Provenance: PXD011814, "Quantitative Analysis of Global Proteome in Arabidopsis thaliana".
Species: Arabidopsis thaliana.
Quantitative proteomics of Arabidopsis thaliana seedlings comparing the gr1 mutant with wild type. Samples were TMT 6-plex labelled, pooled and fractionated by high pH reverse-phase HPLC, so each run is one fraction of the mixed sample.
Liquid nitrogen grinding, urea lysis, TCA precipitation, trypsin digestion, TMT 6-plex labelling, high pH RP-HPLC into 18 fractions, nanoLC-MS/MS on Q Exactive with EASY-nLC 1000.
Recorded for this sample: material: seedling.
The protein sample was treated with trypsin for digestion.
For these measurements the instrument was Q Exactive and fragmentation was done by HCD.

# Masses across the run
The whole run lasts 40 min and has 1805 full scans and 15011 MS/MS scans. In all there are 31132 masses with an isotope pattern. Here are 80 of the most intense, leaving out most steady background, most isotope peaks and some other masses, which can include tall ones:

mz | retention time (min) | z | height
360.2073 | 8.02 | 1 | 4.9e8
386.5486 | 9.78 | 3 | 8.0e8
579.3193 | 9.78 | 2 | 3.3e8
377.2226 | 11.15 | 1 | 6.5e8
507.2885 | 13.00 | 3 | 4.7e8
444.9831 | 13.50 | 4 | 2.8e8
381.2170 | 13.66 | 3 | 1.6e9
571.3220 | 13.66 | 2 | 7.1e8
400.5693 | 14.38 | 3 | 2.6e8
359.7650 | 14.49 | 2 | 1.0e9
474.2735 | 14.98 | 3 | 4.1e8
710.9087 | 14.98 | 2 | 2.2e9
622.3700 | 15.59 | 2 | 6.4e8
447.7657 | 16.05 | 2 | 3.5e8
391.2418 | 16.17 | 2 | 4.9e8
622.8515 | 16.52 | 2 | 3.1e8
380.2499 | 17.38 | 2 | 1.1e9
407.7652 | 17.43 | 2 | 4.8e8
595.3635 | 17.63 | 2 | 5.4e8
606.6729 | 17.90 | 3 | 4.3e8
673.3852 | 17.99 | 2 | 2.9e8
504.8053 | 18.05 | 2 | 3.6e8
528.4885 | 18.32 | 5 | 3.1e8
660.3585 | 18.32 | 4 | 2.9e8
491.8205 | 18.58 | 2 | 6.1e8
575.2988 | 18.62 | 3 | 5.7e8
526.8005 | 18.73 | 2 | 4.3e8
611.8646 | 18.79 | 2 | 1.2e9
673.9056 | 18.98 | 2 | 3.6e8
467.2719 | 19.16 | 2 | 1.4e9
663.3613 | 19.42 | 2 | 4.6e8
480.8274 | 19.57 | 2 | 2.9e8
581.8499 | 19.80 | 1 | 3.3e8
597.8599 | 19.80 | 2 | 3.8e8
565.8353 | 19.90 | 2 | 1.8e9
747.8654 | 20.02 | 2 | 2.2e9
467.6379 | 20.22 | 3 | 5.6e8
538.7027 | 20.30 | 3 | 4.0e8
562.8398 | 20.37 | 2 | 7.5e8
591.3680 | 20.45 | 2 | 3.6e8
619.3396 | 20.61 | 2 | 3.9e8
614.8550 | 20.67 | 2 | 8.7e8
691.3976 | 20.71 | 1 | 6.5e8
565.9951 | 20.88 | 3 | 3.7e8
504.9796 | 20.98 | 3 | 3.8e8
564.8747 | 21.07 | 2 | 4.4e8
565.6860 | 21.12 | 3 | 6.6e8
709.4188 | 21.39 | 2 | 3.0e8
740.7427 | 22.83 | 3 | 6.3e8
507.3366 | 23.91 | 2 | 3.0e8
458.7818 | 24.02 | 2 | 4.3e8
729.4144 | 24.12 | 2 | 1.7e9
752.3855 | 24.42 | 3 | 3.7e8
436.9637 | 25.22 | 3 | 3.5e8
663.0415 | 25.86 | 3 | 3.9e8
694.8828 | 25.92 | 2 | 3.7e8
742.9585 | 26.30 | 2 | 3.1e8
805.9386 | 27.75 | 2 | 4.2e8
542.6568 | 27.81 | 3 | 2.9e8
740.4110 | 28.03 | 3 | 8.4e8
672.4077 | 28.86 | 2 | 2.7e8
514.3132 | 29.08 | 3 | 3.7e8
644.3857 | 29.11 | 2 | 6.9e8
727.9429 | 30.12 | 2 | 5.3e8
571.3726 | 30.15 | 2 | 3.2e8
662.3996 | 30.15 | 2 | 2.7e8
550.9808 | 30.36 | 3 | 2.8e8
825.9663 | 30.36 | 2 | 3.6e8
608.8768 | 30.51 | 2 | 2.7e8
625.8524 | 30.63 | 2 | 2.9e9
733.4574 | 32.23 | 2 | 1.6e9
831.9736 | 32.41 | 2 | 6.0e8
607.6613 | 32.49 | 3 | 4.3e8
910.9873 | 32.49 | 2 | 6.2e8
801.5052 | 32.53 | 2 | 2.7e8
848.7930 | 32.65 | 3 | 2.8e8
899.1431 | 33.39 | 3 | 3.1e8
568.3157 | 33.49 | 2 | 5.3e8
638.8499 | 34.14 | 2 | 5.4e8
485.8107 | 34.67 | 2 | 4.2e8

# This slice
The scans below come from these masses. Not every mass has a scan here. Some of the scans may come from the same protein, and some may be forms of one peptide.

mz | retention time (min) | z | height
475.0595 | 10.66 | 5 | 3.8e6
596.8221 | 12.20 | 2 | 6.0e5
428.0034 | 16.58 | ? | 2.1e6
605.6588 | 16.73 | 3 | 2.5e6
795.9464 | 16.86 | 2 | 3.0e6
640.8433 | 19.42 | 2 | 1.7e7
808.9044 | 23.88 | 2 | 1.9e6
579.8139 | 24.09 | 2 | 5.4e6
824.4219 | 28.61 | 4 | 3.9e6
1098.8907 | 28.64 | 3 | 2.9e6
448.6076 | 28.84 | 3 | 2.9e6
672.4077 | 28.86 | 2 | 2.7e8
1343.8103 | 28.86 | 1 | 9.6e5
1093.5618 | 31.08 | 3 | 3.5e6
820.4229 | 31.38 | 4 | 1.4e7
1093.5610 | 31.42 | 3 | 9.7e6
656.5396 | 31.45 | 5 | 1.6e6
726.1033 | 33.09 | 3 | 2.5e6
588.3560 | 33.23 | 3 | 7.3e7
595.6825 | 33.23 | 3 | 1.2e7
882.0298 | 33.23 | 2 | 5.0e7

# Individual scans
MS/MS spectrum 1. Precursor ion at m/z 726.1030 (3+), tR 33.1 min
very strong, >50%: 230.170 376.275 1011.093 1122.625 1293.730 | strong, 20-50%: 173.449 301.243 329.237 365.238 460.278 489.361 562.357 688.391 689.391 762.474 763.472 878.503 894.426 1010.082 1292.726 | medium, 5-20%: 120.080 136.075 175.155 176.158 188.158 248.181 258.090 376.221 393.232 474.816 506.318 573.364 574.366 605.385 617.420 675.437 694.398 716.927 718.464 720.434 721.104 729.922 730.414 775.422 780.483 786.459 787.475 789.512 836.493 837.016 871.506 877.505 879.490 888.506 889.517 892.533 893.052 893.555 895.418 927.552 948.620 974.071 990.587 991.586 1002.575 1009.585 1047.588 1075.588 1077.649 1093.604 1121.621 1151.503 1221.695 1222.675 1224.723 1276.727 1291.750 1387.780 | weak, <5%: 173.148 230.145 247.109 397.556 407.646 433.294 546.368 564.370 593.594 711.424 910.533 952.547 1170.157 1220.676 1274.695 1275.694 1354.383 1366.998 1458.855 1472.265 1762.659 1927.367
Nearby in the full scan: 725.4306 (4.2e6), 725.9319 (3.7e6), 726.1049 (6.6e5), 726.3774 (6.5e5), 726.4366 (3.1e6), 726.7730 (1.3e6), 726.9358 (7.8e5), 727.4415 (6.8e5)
Suggested sequence: (+229.16)-YLVLAYFENTK(+229.16)K(+229.16)
Match confidence: very high
Protein: UPF0496 protein At3g28270 (At3g28270, Q9LHD9)
Fragment annotation:
376.275  y1
948.620  y4
474.816  y4^2
1077.649  y5
1224.723  y6
1387.780  y7
694.398  y7^2
1458.855  y8
729.922  y8^2
786.459  y9^2
892.533  y11^2
393.232  b1
506.318  b2
605.385  b3
718.464  b4
789.512  b5
365.238  a1
720.434  precursor-NH3^3
120.080  imm F
136.075  imm Y
230.170  cleaved tag
Probably mixed in: (+229.16)-VMIDSLWK(+229.16) (2+, m/z 725.43): b2 460.278, b3 573.364, y3 675.437, b4 688.391, b5 775.422, b6 888.506, y7 1121.621

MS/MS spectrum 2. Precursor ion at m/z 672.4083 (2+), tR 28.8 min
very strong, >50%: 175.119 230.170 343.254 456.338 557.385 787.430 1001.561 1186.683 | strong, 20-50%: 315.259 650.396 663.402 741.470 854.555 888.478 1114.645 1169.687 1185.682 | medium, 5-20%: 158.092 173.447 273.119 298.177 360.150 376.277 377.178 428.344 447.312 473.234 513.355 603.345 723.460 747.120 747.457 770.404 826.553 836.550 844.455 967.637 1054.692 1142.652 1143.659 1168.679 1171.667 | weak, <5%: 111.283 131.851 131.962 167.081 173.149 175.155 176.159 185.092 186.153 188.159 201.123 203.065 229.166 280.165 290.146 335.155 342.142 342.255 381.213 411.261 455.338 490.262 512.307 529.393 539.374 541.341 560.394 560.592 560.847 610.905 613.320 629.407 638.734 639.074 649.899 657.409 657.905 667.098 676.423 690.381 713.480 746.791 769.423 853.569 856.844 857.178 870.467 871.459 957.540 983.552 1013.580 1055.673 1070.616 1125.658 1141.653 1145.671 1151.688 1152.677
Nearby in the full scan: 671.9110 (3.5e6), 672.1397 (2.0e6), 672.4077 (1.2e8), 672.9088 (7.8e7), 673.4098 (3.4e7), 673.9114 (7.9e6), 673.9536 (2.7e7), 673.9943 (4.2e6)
Suggested sequence: (+229.16)-LITPSILSDR
Match confidence: very high
Protein: Small ribosomal subunit protein eS25x (RPS25D, Q8GYL5) (or a close relative)
Fragment annotation:
175.119  y1
290.146  y2
377.178  y3
490.262  y4
603.345  y5
690.381  y6
787.430  y7
888.478  y8
1001.561  y9
343.254  b1
456.338  b2
557.385  b3
741.470  b5
854.555  b6
967.637  b7
1169.687  b9
158.092  y1-NH3
273.119  y2-NH3
360.150  y3-NH3
473.234  y4-NH3
769.423  y7-H2O
770.404  y7-NH3
870.467  y8-H2O
871.459  y8-NH3
983.552  y9-H2O
539.374  b3-H2O
723.460  b5-H2O
836.550  b6-H2O
1151.688  b9-H2O
315.259  a1
428.344  a2
529.393  a3
713.480  a5
826.553  a6
663.402  precursor-H2O^2
167.081  internal-PS-H2O
185.092  internal-PS
201.123  internal-SI
203.065  internal-SD
280.165  internal-PSI-H2O
298.177  internal-PSI
411.261  internal-PSIL
613.320  internal-PSILSD
230.170  cleaved tag

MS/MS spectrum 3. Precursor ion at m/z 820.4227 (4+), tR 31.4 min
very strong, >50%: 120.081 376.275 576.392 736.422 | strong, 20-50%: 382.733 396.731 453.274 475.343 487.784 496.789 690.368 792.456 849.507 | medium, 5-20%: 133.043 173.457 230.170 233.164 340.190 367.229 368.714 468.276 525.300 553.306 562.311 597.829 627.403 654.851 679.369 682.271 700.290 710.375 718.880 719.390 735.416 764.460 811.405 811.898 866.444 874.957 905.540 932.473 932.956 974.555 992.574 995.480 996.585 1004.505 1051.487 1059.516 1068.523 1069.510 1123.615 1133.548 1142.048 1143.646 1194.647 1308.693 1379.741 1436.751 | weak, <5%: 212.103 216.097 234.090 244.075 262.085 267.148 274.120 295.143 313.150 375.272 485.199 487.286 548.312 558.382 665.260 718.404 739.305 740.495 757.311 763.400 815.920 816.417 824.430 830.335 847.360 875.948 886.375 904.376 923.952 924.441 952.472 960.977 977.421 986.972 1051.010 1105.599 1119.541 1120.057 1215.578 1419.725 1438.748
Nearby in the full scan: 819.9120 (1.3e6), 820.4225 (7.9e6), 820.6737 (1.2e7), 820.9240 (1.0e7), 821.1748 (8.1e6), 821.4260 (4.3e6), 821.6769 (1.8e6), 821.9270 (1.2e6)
Suggested sequence: (+229.16)-HTGPGILSMANAGPNTN(+0.98)GSQFFIC(+57.02)TVK(+229.16)
Match confidence: very high
Protein: Peptidyl-prolyl cis-trans isomerase CYP20-3, chloroplastic (CYP20-3, P34791)
Fragment annotation:
376.275  y1
475.343  y2
576.392  y3
736.422  y4
368.714  y4^2
849.507  y5
996.585  y6
1143.646  y7
816.417  y12^2
367.229  b1
468.276  b2
525.300  b3
679.369  b5
340.190  b5^2
792.456  b6
396.731  b6^2
905.540  b7
453.274  b7^2
992.574  b8
496.789  b8^2
1123.615  b9
562.311  b9^2
1194.647  b10
597.829  b10^2
1308.693  b11
654.851  b11^2
1379.741  b12
690.368  b12^2
1436.751  b13
718.880  b13^2
824.430  b15^2
874.957  b16^2
932.473  b17^2
960.977  b18^2
1068.523  b20^2
1142.048  b21^2
1215.578  b22^2
558.382  y3-H2O
718.404  y4-H2O
719.390  y4-NH3
974.555  b8-H2O
487.784  b8-H2O^2
1105.599  b9-H2O
553.306  b9-H2O^2
1419.725  b13-NH3
710.375  b13-NH3^2
866.444  b16-NH3^2
923.952  b17-NH3^2
952.472  b18-NH3^2
995.480  b19-H2O^2
1059.516  b20-H2O^2
1133.548  b21-NH3^2
764.460  a6
815.920  precursor-H2O^4
212.103  internal-PN
216.097  internal-NT
234.090  internal-C(+57.02)T-CO
244.075  internal-C(+57.02)T-H2O
262.085  internal-C(+57.02)T
267.148  internal-FF-CO
274.120  internal-IC(+57.02)
295.143  internal-FF
313.150  internal-PNT
485.199  internal-PNTN(+0.98)G
120.081  imm F
133.043  imm C(cam)
230.170  cleaved tag

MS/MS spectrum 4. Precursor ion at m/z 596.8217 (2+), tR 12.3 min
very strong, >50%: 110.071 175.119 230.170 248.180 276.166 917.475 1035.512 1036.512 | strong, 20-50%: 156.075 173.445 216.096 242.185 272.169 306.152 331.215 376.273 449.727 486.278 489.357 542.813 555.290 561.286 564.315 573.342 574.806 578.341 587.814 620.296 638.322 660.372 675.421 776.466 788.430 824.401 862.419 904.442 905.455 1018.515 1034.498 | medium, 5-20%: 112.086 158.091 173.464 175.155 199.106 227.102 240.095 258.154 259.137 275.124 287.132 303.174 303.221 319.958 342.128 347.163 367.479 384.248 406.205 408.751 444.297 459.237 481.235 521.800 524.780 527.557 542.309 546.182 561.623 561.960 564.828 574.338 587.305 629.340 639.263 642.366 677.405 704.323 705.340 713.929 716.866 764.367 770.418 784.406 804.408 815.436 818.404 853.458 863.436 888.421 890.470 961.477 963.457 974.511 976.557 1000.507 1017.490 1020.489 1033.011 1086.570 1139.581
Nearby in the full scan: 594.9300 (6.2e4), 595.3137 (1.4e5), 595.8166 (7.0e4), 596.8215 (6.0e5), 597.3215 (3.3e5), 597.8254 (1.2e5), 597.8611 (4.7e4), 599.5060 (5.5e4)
Suggested sequence: (+229.16)-TLESQETR
Match confidence: very high
Protein: Peptidyl-prolyl cis-trans isomerase CYP20-3, chloroplastic (CYP20-3, P34791)
Fragment annotation:
175.119  y1
276.166  y2
620.296  y5
862.419  y7
331.215  b1
444.297  b2
573.342  b3
660.372  b4
788.430  b5
917.475  b6
1018.515  b7
158.091  y1-NH3
258.154  y2-H2O
259.137  y2-NH3
642.366  b4-H2O
770.418  b5-H2O
1000.507  b7-H2O
303.221  a1
587.814  precursor-H2O^2
112.086  imm R-NH3
230.170  cleaved tag

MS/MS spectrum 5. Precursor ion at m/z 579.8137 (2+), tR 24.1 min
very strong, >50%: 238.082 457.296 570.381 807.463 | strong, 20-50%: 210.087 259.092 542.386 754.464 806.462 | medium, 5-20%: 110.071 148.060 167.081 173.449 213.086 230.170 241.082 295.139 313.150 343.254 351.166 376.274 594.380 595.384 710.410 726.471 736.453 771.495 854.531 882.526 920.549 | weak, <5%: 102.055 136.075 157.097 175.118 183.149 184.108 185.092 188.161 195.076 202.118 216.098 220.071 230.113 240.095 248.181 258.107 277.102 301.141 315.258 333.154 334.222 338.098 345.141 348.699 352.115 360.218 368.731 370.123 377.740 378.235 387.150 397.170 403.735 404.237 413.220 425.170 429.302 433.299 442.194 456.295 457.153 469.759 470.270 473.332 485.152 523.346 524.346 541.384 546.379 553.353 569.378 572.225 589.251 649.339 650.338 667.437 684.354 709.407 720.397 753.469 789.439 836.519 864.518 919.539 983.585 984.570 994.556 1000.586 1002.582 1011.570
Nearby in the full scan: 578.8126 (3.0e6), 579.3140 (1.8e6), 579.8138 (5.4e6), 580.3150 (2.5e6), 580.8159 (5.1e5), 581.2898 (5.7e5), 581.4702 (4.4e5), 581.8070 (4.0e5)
Suggested sequence: (+229.16)-LNLPSQEE
Match confidence: very high
Protein: Small ribosomal subunit protein mS78 (rPPR3a) (At1g55890, Q9LG23)
Fragment annotation:
148.060  y1
277.102  y2
589.251  y5
343.254  b1
457.296  b2
570.381  b3
667.437  b4
754.464  b5
882.526  b6
1011.570  b7
259.092  y2-H2O
387.150  y3-H2O
572.225  y5-NH3
553.353  b3-NH3
736.453  b5-H2O
864.518  b6-H2O
315.258  a1
429.302  a2
542.386  a3
726.471  a5
854.531  a6
157.097  internal-PS-CO
167.081  internal-PS-H2O
185.092  internal-PS
216.098  internal-SQ
230.113  internal-QE-CO
240.095  internal-QE-H2O
258.107  internal-QE
295.139  internal-PSQ-H2O
313.150  internal-PSQ
345.141  internal-SQE
442.194  internal-PSQE
102.055  imm E
230.170  cleaved tag

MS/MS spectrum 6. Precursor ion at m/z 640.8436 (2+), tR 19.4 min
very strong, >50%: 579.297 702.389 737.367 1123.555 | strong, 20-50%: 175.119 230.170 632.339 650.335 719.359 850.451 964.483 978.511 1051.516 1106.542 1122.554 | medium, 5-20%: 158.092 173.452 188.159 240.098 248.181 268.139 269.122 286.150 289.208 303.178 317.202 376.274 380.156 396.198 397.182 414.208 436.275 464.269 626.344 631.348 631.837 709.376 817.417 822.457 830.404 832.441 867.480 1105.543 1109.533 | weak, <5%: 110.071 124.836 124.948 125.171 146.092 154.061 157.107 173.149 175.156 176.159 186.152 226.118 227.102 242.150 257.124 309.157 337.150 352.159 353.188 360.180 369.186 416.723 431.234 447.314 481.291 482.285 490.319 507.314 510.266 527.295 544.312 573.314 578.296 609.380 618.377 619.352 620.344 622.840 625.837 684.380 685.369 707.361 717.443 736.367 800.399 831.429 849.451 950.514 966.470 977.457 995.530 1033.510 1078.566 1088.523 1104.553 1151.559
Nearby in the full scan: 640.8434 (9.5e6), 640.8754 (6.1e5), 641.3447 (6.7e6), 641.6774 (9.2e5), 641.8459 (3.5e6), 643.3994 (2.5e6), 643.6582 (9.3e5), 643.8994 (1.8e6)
Suggested sequence: (+229.16)-SFDASLQQR
Match confidence: very high
Protein: UPF0496 protein At3g28270 (At3g28270, Q9LHD9)
Fragment annotation:
175.119  y1
303.178  y2
431.234  y3
631.348  y5
702.389  y6
817.417  y7
964.483  y8
317.202  b1
464.269  b2
579.297  b3
650.335  b4
737.367  b5
850.451  b6
978.511  b7
157.107  y1-H2O
158.092  y1-NH3
286.150  y2-NH3
414.208  y3-NH3
527.295  y4-NH3
684.380  y6-H2O
685.369  y6-NH3
719.359  b5-H2O
832.441  b6-H2O
289.208  a1
436.275  a2
709.376  a5
822.457  a6
950.514  a7
631.837  precursor-H2O^2
242.150  internal-LQ
257.124  internal-QQ
230.170  cleaved tag
632.339  precursor-H2O^2 iso1

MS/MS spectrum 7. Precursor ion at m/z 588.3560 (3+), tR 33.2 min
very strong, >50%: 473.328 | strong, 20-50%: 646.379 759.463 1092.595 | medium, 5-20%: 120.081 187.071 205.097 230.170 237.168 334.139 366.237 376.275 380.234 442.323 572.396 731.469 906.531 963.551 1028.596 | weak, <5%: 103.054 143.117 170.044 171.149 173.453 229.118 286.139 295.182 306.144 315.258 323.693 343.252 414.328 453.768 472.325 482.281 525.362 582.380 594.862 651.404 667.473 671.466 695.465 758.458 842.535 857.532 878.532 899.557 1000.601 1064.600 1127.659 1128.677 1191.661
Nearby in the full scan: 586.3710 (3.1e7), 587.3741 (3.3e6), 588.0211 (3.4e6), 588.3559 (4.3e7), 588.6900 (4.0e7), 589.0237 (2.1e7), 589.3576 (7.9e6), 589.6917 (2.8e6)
Suggested sequence: (+229.16)-IVM(+15.99)GLFGEVVPK(+229.16)
Match confidence: very high
Protein: Peptidyl-prolyl cis-trans isomerase CYP20-3, chloroplastic (CYP20-3, P34791)
Fragment annotation:
376.275  y1
473.328  y2
237.168  y2^2
572.396  y3
671.466  y4
857.532  y6
343.252  b1
442.323  b2
646.379  b4
759.463  b5
906.531  b6
963.551  b7
1092.595  b8
1191.661  b9
525.362  b3-CH4SO
582.380  b4-CH4SO
695.465  b5-CH4SO
842.535  b6-CH4SO
899.557  b7-CH4SO
1028.596  b8-CH4SO
1127.659  b9-CH4SO
315.258  a1
414.328  a2
731.469  a5
878.532  a6
1064.600  a8
187.071  internal-GE
205.097  internal-FG
229.118  internal-EV
286.139  internal-GEV
334.139  internal-FGE
120.081  imm F
230.170  cleaved tag

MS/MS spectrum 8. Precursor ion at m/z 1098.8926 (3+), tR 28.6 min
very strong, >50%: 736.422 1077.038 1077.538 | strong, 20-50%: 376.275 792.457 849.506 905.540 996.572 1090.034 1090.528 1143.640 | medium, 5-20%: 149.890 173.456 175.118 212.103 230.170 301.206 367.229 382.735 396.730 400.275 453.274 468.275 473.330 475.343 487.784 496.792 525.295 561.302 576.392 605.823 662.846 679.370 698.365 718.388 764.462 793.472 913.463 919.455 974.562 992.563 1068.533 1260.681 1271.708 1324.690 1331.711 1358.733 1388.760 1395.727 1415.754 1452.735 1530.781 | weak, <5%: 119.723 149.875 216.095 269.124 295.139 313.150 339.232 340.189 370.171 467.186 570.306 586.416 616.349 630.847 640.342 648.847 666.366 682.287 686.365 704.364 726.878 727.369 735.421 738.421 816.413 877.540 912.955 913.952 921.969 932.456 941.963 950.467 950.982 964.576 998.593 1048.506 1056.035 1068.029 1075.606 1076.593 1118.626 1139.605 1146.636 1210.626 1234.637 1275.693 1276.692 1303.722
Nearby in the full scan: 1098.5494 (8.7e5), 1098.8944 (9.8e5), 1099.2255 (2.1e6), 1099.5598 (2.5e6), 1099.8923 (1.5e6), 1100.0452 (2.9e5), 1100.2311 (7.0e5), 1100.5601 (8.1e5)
Relative to scan 3, the neutral mass is about 15.99 Da heavier. The peaks in common include scan 3's y1, y2, y3, y4, y5, y6, y7 and y12^2. Shifted by that mass, divided by the ion's charge: scan 3's b9 to 1139.605, b9^2 to 570.306, b10^2 to 605.823, b11 to 1324.690, b11^2 to 662.846.
Suggested sequence: (+229.16)-HTGPGILSM(+15.99)ANAGPNTN(+0.98)GSQFFIC(+57.02)TVK(+229.16)
Match confidence: very high
Protein: Peptidyl-prolyl cis-trans isomerase CYP20-3, chloroplastic (CYP20-3, P34791)
Fragment annotation:
376.275  y1
475.343  y2
576.392  y3
736.422  y4
849.506  y5
996.572  y6
1143.640  y7
1271.708  y8
1358.733  y9
1415.754  y10
1530.781  y11
816.413  y12^2
921.969  y14^2
950.467  y15^2
367.229  b1
468.275  b2
525.295  b3
679.370  b5
340.189  b5^2
792.457  b6
396.730  b6^2
905.540  b7
453.274  b7^2
992.563  b8
496.792  b8^2
1139.605  b9
570.306  b9^2
605.823  b10^2
1324.690  b11
662.846  b11^2
1395.727  b12
698.365  b12^2
1452.735  b13
726.878  b13^2
912.955  y14-H2O^2
941.963  y15-NH3^2
974.562  b8-H2O
487.784  b8-H2O^2
1075.606  b9-CH4SO
561.302  b9-H2O^2
1260.681  b11-CH4SO
339.232  a1
764.462  a6
877.540  a7
964.576  a8
212.103  internal-PN
269.124  internal-GPN
295.139  internal-PNT-H2O
313.150  internal-PNT
370.171  internal-GPNT
230.170  cleaved tag
913.463  y14-H2O^2 iso1

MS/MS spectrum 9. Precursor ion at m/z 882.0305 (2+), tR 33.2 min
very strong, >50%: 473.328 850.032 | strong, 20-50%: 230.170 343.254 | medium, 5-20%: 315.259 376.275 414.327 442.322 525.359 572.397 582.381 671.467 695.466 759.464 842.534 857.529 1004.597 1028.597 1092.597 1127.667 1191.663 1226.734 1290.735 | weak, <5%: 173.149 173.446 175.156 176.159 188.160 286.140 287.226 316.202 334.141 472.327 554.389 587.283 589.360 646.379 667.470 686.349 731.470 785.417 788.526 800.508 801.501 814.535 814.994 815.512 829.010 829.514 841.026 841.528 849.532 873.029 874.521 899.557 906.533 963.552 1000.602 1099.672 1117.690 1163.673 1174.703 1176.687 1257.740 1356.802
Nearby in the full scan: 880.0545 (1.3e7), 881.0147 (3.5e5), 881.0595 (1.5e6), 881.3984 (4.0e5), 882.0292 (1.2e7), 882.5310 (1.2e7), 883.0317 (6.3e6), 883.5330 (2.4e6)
Same neutral mass as scan 7, in a different charge state and at about the same time. The peaks in common include scan 7's b7, b8, b9, y1, y2, y3, y4 and y6.
Suggested sequence: (+229.16)-IVM(+15.99)GLFGEVVPK(+229.16)
Match confidence: very high
Protein: Peptidyl-prolyl cis-trans isomerase CYP20-3, chloroplastic (CYP20-3, P34791)
Fragment annotation:
376.275  y1
473.328  y2
572.397  y3
671.467  y4
800.508  y5
857.529  y6
1004.597  y7
1117.690  y8
1174.703  y9
343.254  b1
442.322  b2
589.360  b3
646.379  b4
759.464  b5
906.533  b6
963.552  b7
1092.597  b8
1191.663  b9
1290.735  b10
554.389  y3-H2O
1099.672  y8-H2O
1257.740  y10-CH4SO
1356.802  y11-CH4SO
525.359  b3-CH4SO
582.381  b4-CH4SO
695.466  b5-CH4SO
842.534  b6-CH4SO
899.557  b7-CH4SO
1028.597  b8-CH4SO
1127.667  b9-CH4SO
1226.734  b10-CH4SO
315.259  a1
414.327  a2
731.470  a5
1163.673  a9
850.032  precursor-CH4SO^2
873.029  precursor-H2O^2
286.140  internal-GEV
334.141  internal-FGE
230.170  cleaved tag

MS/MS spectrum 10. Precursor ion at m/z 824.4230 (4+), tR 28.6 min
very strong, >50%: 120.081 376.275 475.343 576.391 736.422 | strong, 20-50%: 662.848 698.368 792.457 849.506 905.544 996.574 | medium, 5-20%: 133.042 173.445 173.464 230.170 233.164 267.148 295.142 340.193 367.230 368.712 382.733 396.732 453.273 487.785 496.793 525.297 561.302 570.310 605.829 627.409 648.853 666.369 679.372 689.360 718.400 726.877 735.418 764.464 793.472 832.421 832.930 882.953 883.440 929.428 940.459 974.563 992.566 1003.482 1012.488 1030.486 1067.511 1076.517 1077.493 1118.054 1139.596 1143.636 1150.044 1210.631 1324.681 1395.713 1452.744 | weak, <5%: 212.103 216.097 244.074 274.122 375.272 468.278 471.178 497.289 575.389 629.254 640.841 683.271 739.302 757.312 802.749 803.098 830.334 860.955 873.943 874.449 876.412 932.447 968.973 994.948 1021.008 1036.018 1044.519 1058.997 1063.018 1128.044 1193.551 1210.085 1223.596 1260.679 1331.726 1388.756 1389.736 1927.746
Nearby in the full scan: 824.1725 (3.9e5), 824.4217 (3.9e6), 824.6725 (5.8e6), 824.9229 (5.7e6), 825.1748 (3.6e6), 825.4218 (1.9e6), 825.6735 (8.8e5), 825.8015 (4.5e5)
The same neutral mass as scan 8, in a different charge state and at about the same time. Recurring here: that scan's b13^2, y1, y2, y3, y4, y5, y6 and y7.
Suggested sequence: (+229.16)-HTGPGILSM(+15.99)ANAGPNTN(+0.98)GSQFFIC(+57.02)TVK(+229.16)
Match confidence: high
Not ruled out: (+229.16)-HTGPGILSM(+15.99)ANAGPN(+0.98)TNGSQFFIC(+57.02)TVK(+229.16) [very low]
The site of the modification is ambiguous.
Protein: Peptidyl-prolyl cis-trans isomerase CYP20-3, chloroplastic (CYP20-3, P34791)
Fragment annotation for the leading candidate:
376.275  y1
475.343  y2
576.391  y3
736.422  y4
368.712  y4^2
849.506  y5
996.574  y6
1143.636  y7
367.230  b1
468.278  b2
525.297  b3
679.372  b5
340.193  b5^2
792.457  b6
396.732  b6^2
905.544  b7
453.273  b7^2
992.566  b8
496.793  b8^2
1139.596  b9
570.310  b9^2
1210.631  b10
605.829  b10^2
1324.681  b11
662.848  b11^2
1395.713  b12
698.368  b12^2
1452.744  b13
726.877  b13^2
832.421  b15^2
882.953  b16^2
940.459  b17^2
968.973  b18^2
1012.488  b19^2
1076.517  b20^2
1150.044  b21^2
1223.596  b22^2
718.400  y4-H2O
974.563  b8-H2O
487.785  b8-H2O^2
561.302  b9-H2O^2
1331.726  b12-CH4SO
689.360  b12-H2O^2
1388.756  b13-CH4SO
873.943  b16-H2O^2
874.449  b16-NH3^2
1003.482  b19-H2O^2
1067.511  b20-H2O^2
764.464  a6
212.103  internal-PN
216.097  internal-NT
267.148  internal-FF-CO
274.122  internal-IC(+57.02)
295.142  internal-FF
120.081  imm F
133.042  imm C(cam)
230.170  cleaved tag
832.930  b15^2 iso1

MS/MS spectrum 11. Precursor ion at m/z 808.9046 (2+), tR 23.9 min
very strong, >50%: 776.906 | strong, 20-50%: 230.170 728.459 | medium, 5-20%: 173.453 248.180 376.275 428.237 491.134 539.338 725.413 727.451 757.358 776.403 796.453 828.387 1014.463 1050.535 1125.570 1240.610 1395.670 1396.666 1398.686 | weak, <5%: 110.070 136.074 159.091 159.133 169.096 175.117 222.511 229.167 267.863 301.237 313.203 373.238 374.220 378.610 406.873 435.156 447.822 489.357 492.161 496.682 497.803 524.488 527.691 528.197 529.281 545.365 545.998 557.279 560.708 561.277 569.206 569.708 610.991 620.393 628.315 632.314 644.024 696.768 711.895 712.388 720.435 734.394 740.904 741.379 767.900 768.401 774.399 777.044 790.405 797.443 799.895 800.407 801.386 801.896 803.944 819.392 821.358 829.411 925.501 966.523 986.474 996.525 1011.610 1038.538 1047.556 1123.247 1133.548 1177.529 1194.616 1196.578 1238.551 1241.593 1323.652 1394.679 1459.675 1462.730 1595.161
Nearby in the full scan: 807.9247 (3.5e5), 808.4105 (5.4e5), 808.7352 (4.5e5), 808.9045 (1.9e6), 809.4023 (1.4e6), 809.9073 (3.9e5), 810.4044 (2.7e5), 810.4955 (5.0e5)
Suggested sequence: (+229.16)-M(+15.99)DEAEAWYK(+229.16)
Match confidence: high
Protein: Small ribosomal subunit protein mS78 (rPPR3a) (At1g55890, Q9LG23)
Fragment annotation:
376.275  y1
539.338  y2
725.413  y3
796.453  y4
925.501  y5
996.525  y6
1125.570  y7
1240.610  y8
821.358  b5
428.237  b2-CH4SO
557.279  b3-CH4SO
628.315  b4-CH4SO
757.358  b5-CH4SO
828.387  b6-CH4SO
1177.529  b8-CH4SO
776.906  precursor-CH4SO^2
799.895  precursor-H2O^2
800.407  precursor-NH3^2
136.074  imm Y
159.091  imm W
230.170  cleaved tag

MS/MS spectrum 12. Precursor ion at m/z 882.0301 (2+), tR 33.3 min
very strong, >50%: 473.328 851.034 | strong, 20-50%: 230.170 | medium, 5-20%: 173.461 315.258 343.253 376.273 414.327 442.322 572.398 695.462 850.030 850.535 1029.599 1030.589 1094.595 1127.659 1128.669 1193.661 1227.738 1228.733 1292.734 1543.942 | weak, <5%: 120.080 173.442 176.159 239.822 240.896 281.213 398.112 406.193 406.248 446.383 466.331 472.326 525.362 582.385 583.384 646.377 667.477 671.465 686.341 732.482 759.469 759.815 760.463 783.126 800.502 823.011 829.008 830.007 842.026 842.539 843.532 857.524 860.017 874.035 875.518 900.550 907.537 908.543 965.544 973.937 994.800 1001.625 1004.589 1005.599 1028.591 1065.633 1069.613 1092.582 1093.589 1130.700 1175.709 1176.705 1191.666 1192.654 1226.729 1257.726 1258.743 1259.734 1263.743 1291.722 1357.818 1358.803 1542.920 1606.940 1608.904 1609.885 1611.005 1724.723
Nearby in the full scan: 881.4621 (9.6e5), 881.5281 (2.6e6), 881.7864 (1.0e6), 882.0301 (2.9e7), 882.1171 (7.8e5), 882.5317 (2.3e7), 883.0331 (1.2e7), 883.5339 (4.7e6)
The same neutral mass as scan 7, at another charge and at about the same time. Recurring here: that scan's b5, b8, b9, y1, y2, y3, y4 and y6.
Suggested sequence: (+229.16)-IVM(+15.99)GLFGEVVPK(+229.16)
Match confidence: very high
Protein: Peptidyl-prolyl cis-trans isomerase CYP20-3, chloroplastic (CYP20-3, P34791)
Fragment annotation:
376.273  y1
473.328  y2
572.398  y3
671.465  y4
800.502  y5
857.524  y6
1004.589  y7
343.253  b1
442.322  b2
646.377  b4
759.469  b5
1092.582  b8
1191.666  b9
695.462  b5-CH4SO
1028.591  b8-CH4SO
1127.659  b9-CH4SO
1226.729  b10-CH4SO
315.258  a1
414.327  a2
850.030  precursor-CH4SO^2
120.080  imm F
230.170  cleaved tag
850.535  precursor-CH4SO^2 iso1

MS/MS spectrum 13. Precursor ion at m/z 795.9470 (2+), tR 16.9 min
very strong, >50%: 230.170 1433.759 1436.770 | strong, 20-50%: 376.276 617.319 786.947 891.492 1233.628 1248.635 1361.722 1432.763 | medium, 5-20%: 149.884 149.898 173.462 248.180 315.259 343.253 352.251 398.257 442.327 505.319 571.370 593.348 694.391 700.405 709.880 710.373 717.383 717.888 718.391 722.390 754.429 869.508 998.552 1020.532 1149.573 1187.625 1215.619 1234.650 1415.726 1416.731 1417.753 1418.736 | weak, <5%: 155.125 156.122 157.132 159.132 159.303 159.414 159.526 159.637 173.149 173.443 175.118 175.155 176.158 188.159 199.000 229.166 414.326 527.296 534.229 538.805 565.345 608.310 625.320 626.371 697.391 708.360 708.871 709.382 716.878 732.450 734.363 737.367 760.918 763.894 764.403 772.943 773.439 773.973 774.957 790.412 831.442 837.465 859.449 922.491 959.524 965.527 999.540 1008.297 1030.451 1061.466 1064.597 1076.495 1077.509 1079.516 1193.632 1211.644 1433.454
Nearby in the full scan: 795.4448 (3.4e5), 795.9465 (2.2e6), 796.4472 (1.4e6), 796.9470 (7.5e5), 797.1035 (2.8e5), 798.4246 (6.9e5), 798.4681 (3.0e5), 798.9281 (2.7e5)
Suggested sequence: no peptide assigned

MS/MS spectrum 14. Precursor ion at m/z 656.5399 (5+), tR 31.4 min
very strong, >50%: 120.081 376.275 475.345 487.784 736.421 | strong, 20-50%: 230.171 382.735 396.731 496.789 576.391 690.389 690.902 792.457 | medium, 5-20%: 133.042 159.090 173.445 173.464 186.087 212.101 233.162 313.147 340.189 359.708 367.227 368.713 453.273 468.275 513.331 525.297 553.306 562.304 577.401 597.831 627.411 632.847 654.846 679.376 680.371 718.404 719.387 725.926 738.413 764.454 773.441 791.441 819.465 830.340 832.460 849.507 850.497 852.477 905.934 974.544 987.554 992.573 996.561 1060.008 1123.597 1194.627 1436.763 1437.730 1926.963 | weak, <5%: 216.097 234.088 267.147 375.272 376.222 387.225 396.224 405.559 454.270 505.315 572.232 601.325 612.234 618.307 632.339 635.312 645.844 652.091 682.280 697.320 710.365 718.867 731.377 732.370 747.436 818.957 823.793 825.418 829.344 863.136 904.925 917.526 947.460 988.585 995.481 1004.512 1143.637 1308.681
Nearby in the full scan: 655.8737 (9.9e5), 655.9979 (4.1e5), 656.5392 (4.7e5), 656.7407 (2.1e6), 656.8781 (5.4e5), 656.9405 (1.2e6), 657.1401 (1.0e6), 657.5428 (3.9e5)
Same neutral mass as scan 3, in a different charge state and at about the same time. Recurring here: scan 3's b13^2, y1, y2, y3, y4, y4^2, y5 and y7.
Suggested sequence: (+229.16)-HTGPGILSMANAGPNTN(+0.98)GSQFFIC(+57.02)TVK(+229.16)
Match confidence: moderate
Not ruled out: (+229.16)-HTGPGILSMANAGPN(+0.98)TNGSQFFIC(+57.02)TVK(+229.16) [very low]
Protein: Peptidyl-prolyl cis-trans isomerase CYP20-3, chloroplastic (CYP20-3, P34791)
Fragment annotation for the leading candidate:
376.275  y1
475.345  y2
576.391  y3
736.421  y4
368.713  y4^2
849.507  y5
996.561  y6
1143.637  y7
367.227  b1
468.275  b2
525.297  b3
679.376  b5
340.189  b5^2
792.457  b6
396.731  b6^2
453.273  b7^2
992.573  b8
496.789  b8^2
1123.597  b9
562.304  b9^2
1194.627  b10
597.831  b10^2
1308.681  b11
654.846  b11^2
1436.763  b13
718.867  b13^2
718.404  y4-H2O
719.387  y4-NH3
359.708  y4-H2O^2
974.544  b8-H2O
487.784  b8-H2O^2
553.306  b9-H2O^2
645.844  b11-H2O^2
710.365  b13-NH3^2
995.481  b19-H2O^2
1060.008  b20-NH3^2
186.087  internal-AN
212.101  internal-PN
216.097  internal-NT
313.147  internal-PNT
572.232  internal-PNTN(+0.98)GS
120.081  imm F
133.042  imm C(cam)
230.171  cleaved tag

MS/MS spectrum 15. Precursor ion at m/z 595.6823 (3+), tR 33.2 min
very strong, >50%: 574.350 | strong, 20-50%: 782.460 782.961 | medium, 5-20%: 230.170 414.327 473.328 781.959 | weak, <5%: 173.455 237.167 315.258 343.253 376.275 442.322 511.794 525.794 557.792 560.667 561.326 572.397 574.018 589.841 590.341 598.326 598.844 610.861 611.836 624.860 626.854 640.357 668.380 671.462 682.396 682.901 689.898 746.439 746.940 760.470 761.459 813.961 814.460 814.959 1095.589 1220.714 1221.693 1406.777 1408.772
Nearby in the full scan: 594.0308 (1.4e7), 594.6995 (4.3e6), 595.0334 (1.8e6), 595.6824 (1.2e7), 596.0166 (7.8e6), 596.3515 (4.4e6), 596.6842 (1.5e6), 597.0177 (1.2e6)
Relative to scan 9, the neutral mass is about 21.98 Da heavier. Shared peaks include scan 9's b1, b2, y1, y2, y3 and y4.
Suggested sequence: (+229.16)-IVM(+15.99)GLFGEVVPK(+229.16) and a sodium ion in place of a proton (+21.982 Da), position not fixed by the fragments
Match confidence: moderate
Protein: Peptidyl-prolyl cis-trans isomerase CYP20-3, chloroplastic (CYP20-3, P34791), if the peptide is right
Fragment annotation:
376.275  y1
473.328  y2
237.167  y2^2
572.397  y3
671.462  y4
598.844  y9^2
343.253  b1
442.322  b2
561.326  y8-H2O^2
589.841  y9-H2O^2
315.258  a1
414.327  a2
574.350  precursor-CH4SO^3
230.170  cleaved tag
590.341  y9-H2O^2 iso1

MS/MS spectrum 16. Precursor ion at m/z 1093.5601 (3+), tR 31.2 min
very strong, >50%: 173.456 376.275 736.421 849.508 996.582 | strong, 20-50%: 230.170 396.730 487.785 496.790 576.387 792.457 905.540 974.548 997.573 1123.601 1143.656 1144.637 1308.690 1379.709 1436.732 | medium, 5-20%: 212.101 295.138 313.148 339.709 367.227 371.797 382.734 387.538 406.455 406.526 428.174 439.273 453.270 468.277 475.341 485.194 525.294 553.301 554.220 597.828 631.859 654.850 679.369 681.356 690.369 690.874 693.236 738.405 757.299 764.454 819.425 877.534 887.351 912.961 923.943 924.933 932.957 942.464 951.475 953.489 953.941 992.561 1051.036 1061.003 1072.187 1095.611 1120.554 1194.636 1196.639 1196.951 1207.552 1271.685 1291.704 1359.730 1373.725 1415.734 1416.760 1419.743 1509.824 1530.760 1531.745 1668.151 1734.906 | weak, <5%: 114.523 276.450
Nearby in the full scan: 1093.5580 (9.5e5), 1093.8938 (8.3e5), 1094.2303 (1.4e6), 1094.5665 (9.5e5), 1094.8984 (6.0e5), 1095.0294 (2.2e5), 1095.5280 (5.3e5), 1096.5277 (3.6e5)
Same neutral mass as scan 3, in a different charge state and at about the same time. Recurring here: scan 3's b13, y1, y2, y3, y4, y5, y6 and y7.
Suggested sequence: (+229.16)-HTGPGILSMANAGPNTN(+0.98)GSQFFIC(+57.02)TVK(+229.16)
Match confidence: high
Protein: Peptidyl-prolyl cis-trans isomerase CYP20-3, chloroplastic (CYP20-3, P34791)
Fragment annotation:
376.275  y1
475.341  y2
576.387  y3
736.421  y4
849.508  y5
996.582  y6
1143.656  y7
1271.685  y8
1415.734  y10
1530.760  y11
367.227  b1
468.277  b2
525.294  b3
679.369  b5
792.457  b6
396.730  b6^2
905.540  b7
453.270  b7^2
992.561  b8
496.790  b8^2
1123.601  b9
1194.636  b10
597.828  b10^2
1308.690  b11
654.850  b11^2
1379.709  b12
690.369  b12^2
1436.732  b13
912.961  y14-H2O^2
974.548  b8-H2O
487.785  b8-H2O^2
553.301  b9-H2O^2
681.356  b12-H2O^2
1419.743  b13-NH3
923.943  b17-NH3^2
764.454  a6
1095.611  a9
212.101  internal-PN
295.138  internal-PNT-H2O
313.148  internal-PNT
428.174  internal-PNTN(+0.98)
485.194  internal-PNTN(+0.98)G
230.170  cleaved tag
690.874  b12^2 iso1

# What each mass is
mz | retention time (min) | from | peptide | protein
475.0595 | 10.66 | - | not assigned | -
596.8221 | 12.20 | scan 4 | (+229.16)-TLESQETR | CYP20-3
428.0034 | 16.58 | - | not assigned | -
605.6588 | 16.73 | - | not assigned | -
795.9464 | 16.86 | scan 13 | not assigned | -
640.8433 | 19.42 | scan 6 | (+229.16)-SFDASLQQR | At3g28270
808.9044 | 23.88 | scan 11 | (+229.16)-M(+15.99)DEAEAWYK(+229.16) | At1g55890
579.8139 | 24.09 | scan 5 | (+229.16)-LNLPSQEE | At1g55890
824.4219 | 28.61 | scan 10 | (+229.16)-HTGPGILSM(+15.99)ANAGPNTN(+0.98)GSQFFIC(+57.02)TVK(+229.16) (site uncertain) | CYP20-3
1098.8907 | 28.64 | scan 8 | (+229.16)-HTGPGILSM(+15.99)ANAGPNTN(+0.98)GSQFFIC(+57.02)TVK(+229.16) | CYP20-3
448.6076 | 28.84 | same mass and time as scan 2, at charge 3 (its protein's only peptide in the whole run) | (+229.16)-LITPSILSDR | RPS25D (or a close relative) (rests on one peptide)
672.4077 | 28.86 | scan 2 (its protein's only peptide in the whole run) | (+229.16)-LITPSILSDR | RPS25D (or a close relative) (rests on one peptide)
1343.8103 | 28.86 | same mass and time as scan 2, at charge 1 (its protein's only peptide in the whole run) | (+229.16)-LITPSILSDR | RPS25D (or a close relative) (rests on one peptide)
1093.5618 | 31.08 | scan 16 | (+229.16)-HTGPGILSMANAGPNTN(+0.98)GSQFFIC(+57.02)TVK(+229.16) | CYP20-3
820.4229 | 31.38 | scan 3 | (+229.16)-HTGPGILSMANAGPNTN(+0.98)GSQFFIC(+57.02)TVK(+229.16) | CYP20-3
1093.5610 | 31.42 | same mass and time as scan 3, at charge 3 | (+229.16)-HTGPGILSMANAGPNTN(+0.98)GSQFFIC(+57.02)TVK(+229.16) | CYP20-3
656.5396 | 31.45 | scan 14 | (+229.16)-HTGPGILSMANAGPNTN(+0.98)GSQFFIC(+57.02)TVK(+229.16) (uncertain) | CYP20-3
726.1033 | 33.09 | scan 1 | (+229.16)-YLVLAYFENTK(+229.16)K(+229.16) | At3g28270
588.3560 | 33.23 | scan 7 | (+229.16)-IVM(+15.99)GLFGEVVPK(+229.16) | CYP20-3
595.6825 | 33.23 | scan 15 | (+229.16)-IVM(+15.99)GLFGEVVPK(+229.16) and a sodium ion in place of a proton (+21.982 Da), position not fixed by the fragments (uncertain) | CYP20-3, if the peptide is right
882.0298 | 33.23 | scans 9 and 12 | (+229.16)-IVM(+15.99)GLFGEVVPK(+229.16) | CYP20-3

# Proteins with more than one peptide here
- Scans 1 and 6: 2 peptides of UPF0496 protein At3g28270 (At3g28270, Q9LHD9). These scans cover residues 31-39 and 95-106 of its 374 residues.
- Scans 3, 4, 7, 8, 9, 10, 12, 14 and 16: 3 peptides of Peptidyl-prolyl cis-trans isomerase CYP20-3, chloroplastic (CYP20-3, P34791). These scans cover residues 111-122, 183-209 and 232-239 of its 260 residues. Scan 15 may belong here too.
- Scans 5 and 11: 2 peptides of Small ribosomal subunit protein mS78 (rPPR3a) (At1g55890, Q9LG23). These scans cover residues 301-309 and 391-398 of its 398 residues.